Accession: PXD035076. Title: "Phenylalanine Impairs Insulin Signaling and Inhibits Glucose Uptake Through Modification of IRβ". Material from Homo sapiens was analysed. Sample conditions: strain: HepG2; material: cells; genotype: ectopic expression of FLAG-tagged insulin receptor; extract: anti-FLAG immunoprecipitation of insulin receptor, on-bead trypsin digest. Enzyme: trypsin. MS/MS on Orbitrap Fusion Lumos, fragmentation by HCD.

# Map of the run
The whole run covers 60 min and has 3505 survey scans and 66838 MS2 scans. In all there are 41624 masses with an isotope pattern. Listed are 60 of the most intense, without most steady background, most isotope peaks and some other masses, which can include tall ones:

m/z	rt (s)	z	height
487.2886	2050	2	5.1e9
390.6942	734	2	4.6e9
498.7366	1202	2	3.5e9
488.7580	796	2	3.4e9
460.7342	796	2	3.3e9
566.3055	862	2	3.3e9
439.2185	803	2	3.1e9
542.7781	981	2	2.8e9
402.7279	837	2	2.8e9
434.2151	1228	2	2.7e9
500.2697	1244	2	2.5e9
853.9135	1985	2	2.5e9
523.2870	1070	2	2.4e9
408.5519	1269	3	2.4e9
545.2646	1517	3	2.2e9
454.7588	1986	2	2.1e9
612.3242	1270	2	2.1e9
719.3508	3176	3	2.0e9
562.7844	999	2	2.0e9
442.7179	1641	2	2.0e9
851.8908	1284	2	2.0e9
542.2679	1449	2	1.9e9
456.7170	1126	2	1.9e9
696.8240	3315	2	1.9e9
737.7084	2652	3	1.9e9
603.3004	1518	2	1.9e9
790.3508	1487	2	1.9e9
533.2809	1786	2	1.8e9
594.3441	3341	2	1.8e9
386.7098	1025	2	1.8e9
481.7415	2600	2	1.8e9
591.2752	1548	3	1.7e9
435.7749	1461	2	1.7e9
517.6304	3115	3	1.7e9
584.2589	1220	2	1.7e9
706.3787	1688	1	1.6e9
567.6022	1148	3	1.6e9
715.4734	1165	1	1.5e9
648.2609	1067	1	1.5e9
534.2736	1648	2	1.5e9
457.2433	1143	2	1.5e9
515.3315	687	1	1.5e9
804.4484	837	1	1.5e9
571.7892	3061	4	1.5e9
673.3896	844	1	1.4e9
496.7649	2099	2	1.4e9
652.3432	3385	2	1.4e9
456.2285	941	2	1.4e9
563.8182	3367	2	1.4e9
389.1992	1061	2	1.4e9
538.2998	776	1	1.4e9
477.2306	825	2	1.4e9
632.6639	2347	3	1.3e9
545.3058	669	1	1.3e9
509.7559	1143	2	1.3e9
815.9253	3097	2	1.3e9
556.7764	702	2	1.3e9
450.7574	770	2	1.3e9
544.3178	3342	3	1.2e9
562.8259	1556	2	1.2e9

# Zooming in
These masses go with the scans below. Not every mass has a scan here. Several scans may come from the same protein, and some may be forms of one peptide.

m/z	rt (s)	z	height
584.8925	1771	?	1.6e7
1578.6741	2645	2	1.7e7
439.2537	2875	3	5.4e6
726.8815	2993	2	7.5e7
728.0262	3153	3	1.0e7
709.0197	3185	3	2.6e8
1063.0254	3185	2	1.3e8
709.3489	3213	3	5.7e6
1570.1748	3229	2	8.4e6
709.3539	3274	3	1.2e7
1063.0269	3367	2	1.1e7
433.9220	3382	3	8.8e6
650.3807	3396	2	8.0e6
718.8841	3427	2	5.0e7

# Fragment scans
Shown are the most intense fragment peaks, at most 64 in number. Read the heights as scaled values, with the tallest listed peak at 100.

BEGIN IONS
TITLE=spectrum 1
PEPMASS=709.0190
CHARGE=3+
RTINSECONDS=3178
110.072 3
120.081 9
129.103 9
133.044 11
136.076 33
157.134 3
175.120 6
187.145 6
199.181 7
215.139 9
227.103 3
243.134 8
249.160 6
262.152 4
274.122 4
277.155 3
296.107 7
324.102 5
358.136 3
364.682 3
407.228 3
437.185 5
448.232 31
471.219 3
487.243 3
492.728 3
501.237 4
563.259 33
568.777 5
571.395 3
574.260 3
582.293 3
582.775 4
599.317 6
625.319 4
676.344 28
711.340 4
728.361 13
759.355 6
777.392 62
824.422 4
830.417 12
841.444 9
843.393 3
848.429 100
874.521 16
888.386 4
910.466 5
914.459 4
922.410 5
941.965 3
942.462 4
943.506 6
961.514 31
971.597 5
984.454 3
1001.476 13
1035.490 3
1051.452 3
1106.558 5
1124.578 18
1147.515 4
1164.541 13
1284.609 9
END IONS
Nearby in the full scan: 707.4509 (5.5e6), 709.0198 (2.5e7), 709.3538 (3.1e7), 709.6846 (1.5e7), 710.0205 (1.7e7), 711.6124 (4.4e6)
Likeliest peptide: IEKNNELC[Carbamidomethyl]YLATIDWSR [very high]
Fragment annotation:
- 848.429: y7
- 777.392: y6
- 563.259: y4
- 136.076: imm(Y)
- 961.514: y8
- 448.232: y3
- 676.344: y5
- 1124.578: y9
- 1164.541: b9
- 1001.476: b8
- 728.361: b6
- 830.417: y7-18
- 133.044: imm(C(cam))
- 841.444: b7
- 215.139: a2
- 1284.609: y10
- 243.134: b2
- 296.107: internal C[Carbamidomethyl]Y-28
- 175.120: y1
- 943.506: y8-18
- 249.160: internal YL-28
- 599.317: b5
- 437.185: internal LC[Carbamidomethyl]Y
- 324.102: internal C[Carbamidomethyl]Y
- 1106.558: y9-18
- 274.122: internal LC[Carbamidomethyl]
- 942.462: y15^2+ isotope
- 501.237: b8^2+
- 582.775: b9^2+
- 262.152: y2
- 1147.515: b9-17
- 711.340: b6-17
- 824.422: b7-17
- 984.454: b8-17
- 471.219: internal NNEL
- 358.136: internal NNE
- 277.155: internal YL
- 574.260: b9-17^2+
- 364.682: b6^2+
- 941.965: y15^2+
- 582.293: b5-17
- 492.728: b8-17^2+

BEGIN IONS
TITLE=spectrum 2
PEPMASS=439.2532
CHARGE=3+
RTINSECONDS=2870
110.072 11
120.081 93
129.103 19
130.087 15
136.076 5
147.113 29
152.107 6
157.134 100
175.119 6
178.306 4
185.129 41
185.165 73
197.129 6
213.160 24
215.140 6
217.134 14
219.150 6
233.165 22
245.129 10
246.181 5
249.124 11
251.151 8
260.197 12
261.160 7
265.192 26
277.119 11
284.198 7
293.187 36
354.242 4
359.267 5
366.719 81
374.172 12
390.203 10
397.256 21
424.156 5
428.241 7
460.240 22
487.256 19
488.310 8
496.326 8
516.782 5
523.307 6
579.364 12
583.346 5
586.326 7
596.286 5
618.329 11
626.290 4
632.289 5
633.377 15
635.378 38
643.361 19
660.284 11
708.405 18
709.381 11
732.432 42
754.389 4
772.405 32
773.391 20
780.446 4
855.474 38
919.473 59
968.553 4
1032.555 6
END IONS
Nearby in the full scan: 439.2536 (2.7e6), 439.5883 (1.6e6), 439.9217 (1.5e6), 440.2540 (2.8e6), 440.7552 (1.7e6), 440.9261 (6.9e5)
Likeliest peptide: ALVIFEM[Oxidation]VHLK [very high]
Fragment annotation:
- 157.134: a2
- 120.081: imm(F)
- 185.165: internal LV-28
- 919.473: y7
- 185.129: b2
- 855.474: y7-64
- 772.405: y6
- 147.113: y1
- 213.160: internal LV
- 233.165: internal IF-28
- 460.240: y7^2+
- 397.256: y3
- 643.361: y5
- 129.103: y1-18
- 708.405: y6-64
- 130.087: y1-17
- 260.197: y2
- 579.364: y5-64
- 110.072: imm(H)
- 249.124: internal FE-28
- 277.119: internal FE
- 390.203: internal IFE
- 496.326: y4
- 251.151: internal HL
- 284.198: b3
- 261.160: internal IF
- 428.241: y7-64^2+
- 1032.555: y8
- 424.156: internal FEM[Oxidation]
- 516.782: y8^2+
- 754.389: y6-18
- 968.553: y8-64

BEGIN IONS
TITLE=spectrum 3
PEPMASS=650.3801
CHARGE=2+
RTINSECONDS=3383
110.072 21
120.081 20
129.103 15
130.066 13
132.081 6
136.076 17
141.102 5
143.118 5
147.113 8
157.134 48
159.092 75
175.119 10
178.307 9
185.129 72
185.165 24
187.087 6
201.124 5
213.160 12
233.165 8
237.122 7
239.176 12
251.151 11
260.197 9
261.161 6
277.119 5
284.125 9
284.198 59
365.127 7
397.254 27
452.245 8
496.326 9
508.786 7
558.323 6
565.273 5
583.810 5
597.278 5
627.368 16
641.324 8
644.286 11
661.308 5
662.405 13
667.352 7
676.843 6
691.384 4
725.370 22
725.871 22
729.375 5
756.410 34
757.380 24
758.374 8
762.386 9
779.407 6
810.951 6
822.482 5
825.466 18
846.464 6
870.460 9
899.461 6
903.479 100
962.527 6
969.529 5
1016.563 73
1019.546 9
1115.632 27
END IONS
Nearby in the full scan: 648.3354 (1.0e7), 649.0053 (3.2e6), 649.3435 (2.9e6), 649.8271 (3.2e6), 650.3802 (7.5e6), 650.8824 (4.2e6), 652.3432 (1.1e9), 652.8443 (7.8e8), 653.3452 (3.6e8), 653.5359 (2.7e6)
Compared with scan 2, this peptide measures about 15.99 Da lighter. Shared peaks include that scan's b2, b3, y1, y2, y3 and y4. Shifted by that mass, divided by the ion's charge: scan 2's y5 to 627.368, y6 to 756.410, y7 to 903.479, y7^2+ to 452.245, y8 to 1016.563.
Likeliest peptide: ALVIFEMVHLK [very high]
Fragment annotation:
- 903.479: y7
- 1016.563: y8
- 185.129: b2
- 284.198: b3
- 157.134: a2
- 756.410: y6
- 397.254: y3
- 1115.632: y9
- 185.165: internal LV-28
- 110.072: imm(H)
- 120.081: imm(F)
- 627.368: y5
- 129.103: y1-18
- 213.160: internal LV
- 251.151: internal HL
- 260.197: y2
- 496.326: y4
- 147.113: y1
- 233.165: internal IF-28
- 452.245: y7^2+
- 508.786: y8^2+
- 261.161: internal IF
- 558.323: y9^2+
- 277.119: internal FE

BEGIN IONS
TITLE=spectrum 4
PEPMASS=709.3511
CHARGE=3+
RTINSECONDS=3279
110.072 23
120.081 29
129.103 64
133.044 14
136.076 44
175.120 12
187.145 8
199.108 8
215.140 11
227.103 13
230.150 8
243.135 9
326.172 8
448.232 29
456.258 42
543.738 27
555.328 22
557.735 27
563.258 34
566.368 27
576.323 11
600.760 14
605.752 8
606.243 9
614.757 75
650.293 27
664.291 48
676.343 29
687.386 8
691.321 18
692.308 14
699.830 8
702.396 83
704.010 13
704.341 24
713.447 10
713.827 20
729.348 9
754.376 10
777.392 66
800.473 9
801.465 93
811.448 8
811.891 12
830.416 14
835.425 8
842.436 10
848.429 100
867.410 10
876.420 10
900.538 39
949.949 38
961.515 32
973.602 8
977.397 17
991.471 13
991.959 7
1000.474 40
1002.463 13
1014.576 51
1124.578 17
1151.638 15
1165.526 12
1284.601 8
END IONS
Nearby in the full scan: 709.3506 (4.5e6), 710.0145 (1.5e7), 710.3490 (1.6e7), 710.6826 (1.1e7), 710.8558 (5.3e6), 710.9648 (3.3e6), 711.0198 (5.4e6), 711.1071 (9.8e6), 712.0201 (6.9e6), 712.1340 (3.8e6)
Relative to scan 1, the neutral mass is about 1.00 Da heavier. The peaks in common include scan 1's y3, y4, y5, y6, y7, y8, y9 and y10. Moved by the same mass: scan 1's b6 to 729.348, b7 to 842.436, b8 to 1002.463, b9 to 1165.526.
Likeliest peptide: IEKNN[Deamidated]ELC[Carbamidomethyl]YLATIDWSR [low]; else IEKN[Deamidated]NELC[Carbamidomethyl]YLATIDWSR [low]
The fragments leave the site open.
Fragment annotation (top candidate):
- 848.429: y7
- 777.392: y6
- 136.076: imm(Y)
- 563.258: y4
- 961.515: y8
- 448.232: y3
- 676.343: y5
- 1124.578: y9
- 830.416: y7-18
- 133.044: imm(C(cam))
- 1002.463: b8
- 1165.526: b9
- 175.120: y1
- 215.140: a2
- 842.436: b7
- 729.348: b6
- 243.135: b2
- 1284.601: y10

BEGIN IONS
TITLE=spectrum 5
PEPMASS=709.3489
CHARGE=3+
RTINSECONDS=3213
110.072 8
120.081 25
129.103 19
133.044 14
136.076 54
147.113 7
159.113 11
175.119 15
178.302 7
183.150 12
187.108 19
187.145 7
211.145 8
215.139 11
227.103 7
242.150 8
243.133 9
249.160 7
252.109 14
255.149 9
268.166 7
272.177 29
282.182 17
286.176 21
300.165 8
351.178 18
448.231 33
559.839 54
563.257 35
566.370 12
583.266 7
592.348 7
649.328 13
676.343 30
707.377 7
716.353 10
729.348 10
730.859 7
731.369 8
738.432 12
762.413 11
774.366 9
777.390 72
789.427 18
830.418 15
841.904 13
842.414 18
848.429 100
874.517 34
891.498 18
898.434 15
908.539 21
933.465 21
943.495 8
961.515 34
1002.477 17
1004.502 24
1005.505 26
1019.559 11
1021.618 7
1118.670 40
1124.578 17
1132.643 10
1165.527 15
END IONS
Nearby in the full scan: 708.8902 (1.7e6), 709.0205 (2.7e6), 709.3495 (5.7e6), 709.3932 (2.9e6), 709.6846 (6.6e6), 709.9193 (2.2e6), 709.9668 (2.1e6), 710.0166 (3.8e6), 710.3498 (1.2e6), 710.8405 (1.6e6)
Relative to scan 1, this peptide measures about 0.99 Da heavier. The peaks in common include scan 1's y1, y3, y4, y5, y6, y7, y8 and y9. Shifted by that mass, divided by the ion's charge: that scan's b6 to 729.348, b7 to 842.414, b9 to 1165.527, b9^2+ to 583.266.
Likeliest peptide: IEKNN[Deamidated]ELC[Carbamidomethyl]YLATIDWSR [low]; else IEKN[Deamidated]NELC[Carbamidomethyl]YLATIDWSR [low]
The fragments leave the site open.
Fragment annotation (top candidate):
- 848.429: y7
- 777.390: y6
- 136.076: imm(Y)
- 563.257: y4
- 961.515: y8
- 448.231: y3
- 676.343: y5
- 286.176: internal LAT
- 842.414: b7
- 1124.578: y9
- 1165.527: b9
- 830.418: y7-18
- 175.119: y1
- 133.044: imm(C(cam))
- 215.139: a2
- 729.348: b6
- 243.133: b2
- 943.495: y8-18
- 583.266: b9^2+
- 268.166: internal LAT-18

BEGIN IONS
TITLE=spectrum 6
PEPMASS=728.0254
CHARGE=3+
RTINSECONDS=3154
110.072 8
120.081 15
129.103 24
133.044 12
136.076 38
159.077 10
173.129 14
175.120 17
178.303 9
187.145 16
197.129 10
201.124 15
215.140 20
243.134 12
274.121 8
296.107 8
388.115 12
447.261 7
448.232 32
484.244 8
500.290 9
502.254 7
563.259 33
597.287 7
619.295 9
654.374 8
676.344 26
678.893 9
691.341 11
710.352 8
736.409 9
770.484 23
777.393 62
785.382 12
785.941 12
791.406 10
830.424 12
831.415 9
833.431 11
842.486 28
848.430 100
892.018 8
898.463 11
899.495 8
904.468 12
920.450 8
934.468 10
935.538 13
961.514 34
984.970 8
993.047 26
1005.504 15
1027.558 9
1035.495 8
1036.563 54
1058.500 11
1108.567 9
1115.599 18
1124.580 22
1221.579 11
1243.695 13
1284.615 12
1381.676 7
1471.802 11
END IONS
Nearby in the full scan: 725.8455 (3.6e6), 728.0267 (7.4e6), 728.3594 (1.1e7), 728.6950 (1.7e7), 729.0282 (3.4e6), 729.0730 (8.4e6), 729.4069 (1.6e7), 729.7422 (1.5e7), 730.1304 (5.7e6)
Likeliest peptide: IEKNNE[Carbamidomethyl]LC[Carbamidomethyl]YLATIDWSR [low]; else IEK[Carbamidomethyl]NNELC[Carbamidomethyl]YLATIDWSR [very low]
The fragments leave the site open.
Fragment annotation (top candidate):
- 848.430: y7
- 777.393: y6
- 136.076: imm(Y)
- 961.514: y8
- 563.259: y4
- 448.232: y3
- 676.344: y5
- 1124.580: y9
- 215.140: a2
- 175.120: y1
- 830.424: y7-18
- 1284.615: y10
- 243.134: b2
- 133.044: imm(C(cam))
- 785.382: b6
- 1058.500: b8
- 898.463: b7
- 274.121: internal LC[Carbamidomethyl]

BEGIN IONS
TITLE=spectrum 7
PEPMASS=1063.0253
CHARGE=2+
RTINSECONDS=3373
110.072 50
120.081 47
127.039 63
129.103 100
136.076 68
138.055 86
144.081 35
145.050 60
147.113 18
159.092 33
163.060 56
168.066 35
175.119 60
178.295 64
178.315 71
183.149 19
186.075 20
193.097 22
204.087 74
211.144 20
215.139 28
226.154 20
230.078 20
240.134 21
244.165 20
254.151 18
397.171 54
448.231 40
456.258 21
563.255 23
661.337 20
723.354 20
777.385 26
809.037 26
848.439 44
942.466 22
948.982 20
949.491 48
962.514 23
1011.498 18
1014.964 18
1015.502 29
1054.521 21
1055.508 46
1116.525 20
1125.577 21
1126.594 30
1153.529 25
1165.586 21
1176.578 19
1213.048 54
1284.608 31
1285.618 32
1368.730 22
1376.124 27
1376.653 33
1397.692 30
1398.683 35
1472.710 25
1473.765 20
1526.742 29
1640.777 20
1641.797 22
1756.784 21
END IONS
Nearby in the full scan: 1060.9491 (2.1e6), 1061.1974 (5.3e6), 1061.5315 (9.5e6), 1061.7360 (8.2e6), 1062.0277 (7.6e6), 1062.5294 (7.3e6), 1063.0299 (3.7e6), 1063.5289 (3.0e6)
The same neutral mass as scan 1, in a different charge state, but 3 min later. Shared peaks include that scan's y1, y3, y4, y6 and y10.
Likeliest peptide: IEKNNELC[Carbamidomethyl]YLATIDWSR [very high]
Fragment annotation:
- 136.076: imm(Y)
- 175.119: y1
- 448.231: y3
- 159.092: imm(W)
- 1285.618: y10 isotope
- 1284.608: y10
- 1397.692: y11
- 1526.742: y12
- 215.139: a2
- 777.385: y6
- 563.255: y4
- 1054.521: prec-17^2+
- 1640.777: y13

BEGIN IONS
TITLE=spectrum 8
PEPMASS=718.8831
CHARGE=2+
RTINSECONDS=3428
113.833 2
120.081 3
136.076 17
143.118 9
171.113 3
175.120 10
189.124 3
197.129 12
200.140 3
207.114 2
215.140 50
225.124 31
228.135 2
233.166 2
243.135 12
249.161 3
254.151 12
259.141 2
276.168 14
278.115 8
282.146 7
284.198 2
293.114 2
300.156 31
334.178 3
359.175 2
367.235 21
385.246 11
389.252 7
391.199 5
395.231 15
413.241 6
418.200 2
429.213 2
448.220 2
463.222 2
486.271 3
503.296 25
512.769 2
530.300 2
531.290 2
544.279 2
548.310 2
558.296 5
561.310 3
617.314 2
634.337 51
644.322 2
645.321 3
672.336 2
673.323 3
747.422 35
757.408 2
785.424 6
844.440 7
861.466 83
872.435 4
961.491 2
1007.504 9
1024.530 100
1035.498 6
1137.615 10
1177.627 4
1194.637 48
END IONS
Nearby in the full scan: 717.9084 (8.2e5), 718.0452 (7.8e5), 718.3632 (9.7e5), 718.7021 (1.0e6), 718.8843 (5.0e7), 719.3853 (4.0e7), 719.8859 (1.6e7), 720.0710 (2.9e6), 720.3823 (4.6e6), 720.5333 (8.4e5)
Likeliest peptide: ELGLYNLMNITR [very high]
Fragment annotation:
- 1024.530: y8
- 861.466: y7
- 634.337: y5
- 215.140: a2
- 1194.637: y10
- 747.422: y6
- 300.156: b3
- 225.124: b2-18
- 503.296: y4
- 136.076: imm(Y)
- 395.231: b4-18
- 276.168: y2
- 243.135: b2
- 385.246: a4
- 1137.615: y9
- 175.120: y1
- 143.118: internal LG-28
- 1007.504: y8-17
- 278.115: internal YN
- 844.440: y7-17
- 282.146: b3-18
- 389.252: y3
- 785.424: b7-18
- 413.241: b4
- 558.296: b5-18
- 391.199: internal LYN
- 673.323: b6-17
- 171.113: internal LG
- 334.178: internal GLY
- 200.140: internal NL-28
- 486.271: y4-17
- 228.135: internal NL
- 284.198: internal LGL
- 259.141: y2-17
- 359.175: internal NLM
- 617.314: y5-17
- 448.220: internal GLYN
- 672.336: b6-18
- 512.769: y8^2+

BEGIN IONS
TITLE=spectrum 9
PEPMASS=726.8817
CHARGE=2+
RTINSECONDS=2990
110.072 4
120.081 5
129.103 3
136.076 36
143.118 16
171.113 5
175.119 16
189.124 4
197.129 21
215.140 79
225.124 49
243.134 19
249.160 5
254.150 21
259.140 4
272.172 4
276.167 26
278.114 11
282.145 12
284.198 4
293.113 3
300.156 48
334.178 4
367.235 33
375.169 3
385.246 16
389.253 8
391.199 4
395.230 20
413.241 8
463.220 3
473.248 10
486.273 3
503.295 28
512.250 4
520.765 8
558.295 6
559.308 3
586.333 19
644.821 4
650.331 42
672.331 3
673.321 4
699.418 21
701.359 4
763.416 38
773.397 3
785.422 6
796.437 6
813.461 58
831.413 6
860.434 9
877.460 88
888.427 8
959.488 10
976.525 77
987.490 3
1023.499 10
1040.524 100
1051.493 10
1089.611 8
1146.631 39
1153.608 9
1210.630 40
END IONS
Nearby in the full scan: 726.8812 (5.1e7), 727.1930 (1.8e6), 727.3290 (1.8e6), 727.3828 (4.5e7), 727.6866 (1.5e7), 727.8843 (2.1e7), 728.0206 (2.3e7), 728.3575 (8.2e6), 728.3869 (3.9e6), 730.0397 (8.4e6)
Against scan 8, this peptide measures about 16.00 Da heavier. Shared peaks include that scan's b2, b3, b4, y1, y2, y3 and y4. Shifted by that mass, divided by the ion's charge: that scan's y5 to 650.331, y6 to 763.416, y7 to 877.460, y8 to 1040.524, y8^2+ to 520.765.
Likeliest peptide: ELGLYNLM[Oxidation]NITR [very high]
Fragment annotation:
- 1040.524: y8
- 877.460: y7
- 215.140: a2
- 976.525: y8-64
- 813.461: y7-64
- 225.124: b2-18
- 300.156: b3
- 650.331: y5
- 1210.630: y10
- 1146.631: y10-64
- 763.416: y6
- 136.076: imm(Y)
- 503.295: y4
- 276.167: y2
- 699.418: y6-64
- 395.230: b4-18
- 586.333: y5-64
- 243.134: b2
- 143.118: internal LG-28
- 175.119: y1
- 385.246: a4
- 282.145: b3-18
- 278.114: internal YN
- 1023.499: y8-17
- 1153.608: y9
- 860.434: y7-17
- 389.253: y3
- 413.241: b4
- 1089.611: y9-64
- 520.765: y8^2+
- 785.422: b7-18
- 558.295: b5-18
- 171.113: internal LG
- 391.199: internal LYN
- 334.178: internal GLY
- 284.198: internal LGL
- 259.140: y2-17
- 673.321: b6-17
- 512.250: y8-17^2+
- 672.331: b6-18
- 375.169: internal NLM[Oxidation]
- 486.273: y4-17

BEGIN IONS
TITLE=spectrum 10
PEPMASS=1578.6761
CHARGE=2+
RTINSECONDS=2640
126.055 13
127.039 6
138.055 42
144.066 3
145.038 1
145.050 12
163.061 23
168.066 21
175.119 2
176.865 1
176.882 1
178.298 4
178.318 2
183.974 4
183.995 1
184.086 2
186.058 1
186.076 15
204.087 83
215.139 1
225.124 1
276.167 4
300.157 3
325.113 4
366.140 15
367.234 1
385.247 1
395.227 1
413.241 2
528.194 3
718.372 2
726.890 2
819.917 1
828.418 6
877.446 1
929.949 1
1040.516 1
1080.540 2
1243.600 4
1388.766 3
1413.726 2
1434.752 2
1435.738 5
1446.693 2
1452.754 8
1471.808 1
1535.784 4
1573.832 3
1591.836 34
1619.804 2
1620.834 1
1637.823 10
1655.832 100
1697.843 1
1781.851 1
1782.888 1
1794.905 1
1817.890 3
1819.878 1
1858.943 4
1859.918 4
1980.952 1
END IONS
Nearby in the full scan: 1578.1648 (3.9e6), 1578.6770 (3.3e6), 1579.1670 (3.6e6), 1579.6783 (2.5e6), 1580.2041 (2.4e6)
Likeliest peptide: ELGLYNLM[Oxidation]N[Glycan:HexNAc2Hex8]ITR as its M+1 isotope [high]
Fragment annotation:
- 1655.832: Y1
- 204.087: HexNAc
- 138.055: HexNAc fragment
- 168.066: HexNAc-2H2O
- 366.140: HexHexNAc
- 186.076: HexNAc-H2O
- 1452.754: Y0
- 828.418: Y1^2+
- 1858.943: Y2
- 276.167: y2
- 144.066: HexNAc fragment
- 528.194: Hex2HexNAc
- 300.157: b3
- 175.119: y1
- 413.241: b4
- 726.890: Y0^2+
- 225.124: b2-18
- 929.949: Y2^2+
- 385.247: a4
- 395.227: b4-18
- 215.139: a2
- 877.446: y7
- 1040.516: y8

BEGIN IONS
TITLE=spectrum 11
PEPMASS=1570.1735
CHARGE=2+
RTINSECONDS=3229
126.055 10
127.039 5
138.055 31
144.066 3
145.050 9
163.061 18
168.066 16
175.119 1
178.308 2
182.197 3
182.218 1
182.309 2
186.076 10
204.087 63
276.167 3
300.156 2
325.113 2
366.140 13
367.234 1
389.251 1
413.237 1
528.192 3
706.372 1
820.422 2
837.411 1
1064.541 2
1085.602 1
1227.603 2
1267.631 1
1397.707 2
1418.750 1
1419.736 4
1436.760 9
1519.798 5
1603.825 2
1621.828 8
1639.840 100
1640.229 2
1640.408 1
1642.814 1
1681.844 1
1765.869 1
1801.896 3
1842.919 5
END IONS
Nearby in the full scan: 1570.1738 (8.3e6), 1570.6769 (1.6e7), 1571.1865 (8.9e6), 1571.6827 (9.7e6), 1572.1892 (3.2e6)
Likeliest peptide: ELGLYNLMN[Glycan:HexNAc2Hex8]ITR [high]
Fragment annotation:
- 1639.840: Y1
- 204.087: HexNAc
- 138.055: HexNAc fragment
- 168.066: HexNAc-2H2O
- 366.140: HexHexNAc
- 186.076: HexNAc-H2O
- 1436.760: Y0
- 1842.919: Y2
- 528.192: Hex2HexNAc
- 144.066: HexNAc fragment
- 276.167: y2
- 820.422: Y1^2+
- 300.156: b3
- 175.119: y1
- 413.237: b4
- 389.251: y3

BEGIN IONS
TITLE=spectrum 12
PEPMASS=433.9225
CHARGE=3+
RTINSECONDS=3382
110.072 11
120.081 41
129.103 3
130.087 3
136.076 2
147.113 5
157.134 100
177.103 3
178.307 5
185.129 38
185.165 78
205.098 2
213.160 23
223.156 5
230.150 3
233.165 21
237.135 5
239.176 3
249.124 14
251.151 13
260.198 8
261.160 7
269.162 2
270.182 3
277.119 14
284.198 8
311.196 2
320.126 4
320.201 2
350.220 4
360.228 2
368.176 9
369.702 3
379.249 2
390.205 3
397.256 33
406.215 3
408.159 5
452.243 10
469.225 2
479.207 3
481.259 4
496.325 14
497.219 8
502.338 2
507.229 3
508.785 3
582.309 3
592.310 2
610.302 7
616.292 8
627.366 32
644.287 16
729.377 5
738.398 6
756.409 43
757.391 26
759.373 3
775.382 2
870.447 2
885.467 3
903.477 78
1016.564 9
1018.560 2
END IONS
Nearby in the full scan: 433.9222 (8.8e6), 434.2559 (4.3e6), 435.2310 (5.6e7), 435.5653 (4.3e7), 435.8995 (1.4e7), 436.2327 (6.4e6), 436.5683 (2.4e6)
The same neutral mass as scan 3, in a different charge state and at about the same time. Shared peaks include that scan's y3, y4, y5, y6, y7, y7^2+, y8 and y8^2+.
Likeliest peptide: ALVIFEMVHLK [very high]
Fragment annotation:
- 157.134: a2
- 185.165: internal LV-28
- 903.477: y7
- 756.409: y6
- 120.081: imm(F)
- 185.129: b2
- 397.256: y3
- 627.366: y5
- 213.160: internal LV
- 233.165: internal IF-28
- 496.325: y4
- 249.124: internal FE-28
- 277.119: internal FE
- 251.151: internal HL
- 110.072: imm(H)
- 452.243: y7^2+
- 1016.564: y8
- 368.176: internal MVH
- 497.219: internal EMVH
- 260.198: y2
- 284.198: b3
- 261.160: internal IF
- 738.398: y6-18
- 408.159: internal FEM
- 223.156: internal HL-28
- 237.135: internal VH
- 147.113: y1
- 481.259: internal MVHL
- 350.220: internal VHL
- 390.205: internal IFE
- 129.103: y1-18
- 508.785: y8^2+
- 130.087: y1-17
- 369.702: y6-18^2+
- 885.467: y7-18
- 507.229: internal FEMV
- 379.249: y3-18
- 360.228: internal VIF

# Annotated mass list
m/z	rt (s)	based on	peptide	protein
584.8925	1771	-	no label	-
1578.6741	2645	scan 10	ELGLYNLM[Oxidation]N[Glycan:HexNAc2Hex8]ITR as its M+1 isotope	INSR
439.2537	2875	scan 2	ALVIFEM[Oxidation]VHLK	INSR
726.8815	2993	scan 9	ELGLYNLM[Oxidation]NITR	INSR
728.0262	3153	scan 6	IEKNNE[Carbamidomethyl]LC[Carbamidomethyl]YLATIDWSR (only a guess)	INSR, if the peptide is right
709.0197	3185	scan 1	IEKNNELC[Carbamidomethyl]YLATIDWSR	INSR
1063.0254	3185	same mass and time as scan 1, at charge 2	IEKNNELC[Carbamidomethyl]YLATIDWSR	INSR
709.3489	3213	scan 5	IEKNN[Deamidated]ELC[Carbamidomethyl]YLATIDWSR (site uncertain)	INSR
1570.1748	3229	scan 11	ELGLYNLMN[Glycan:HexNAc2Hex8]ITR	INSR
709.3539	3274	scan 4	IEKNN[Deamidated]ELC[Carbamidomethyl]YLATIDWSR (site uncertain)	INSR
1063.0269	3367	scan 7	IEKNNELC[Carbamidomethyl]YLATIDWSR	INSR
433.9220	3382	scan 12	ALVIFEMVHLK	INSR
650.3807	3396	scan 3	ALVIFEMVHLK	INSR
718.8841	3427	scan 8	ELGLYNLMNITR	INSR

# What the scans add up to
- Scans 1, 2, 3, 4, 5, 7, 8, 9, 10, 11 and 12: 3 peptides of Insulin receptor (INSR, P06213). These scans cover residues 119-141 and 146-162 of its 1382 residues. Scan 6 may belong here too.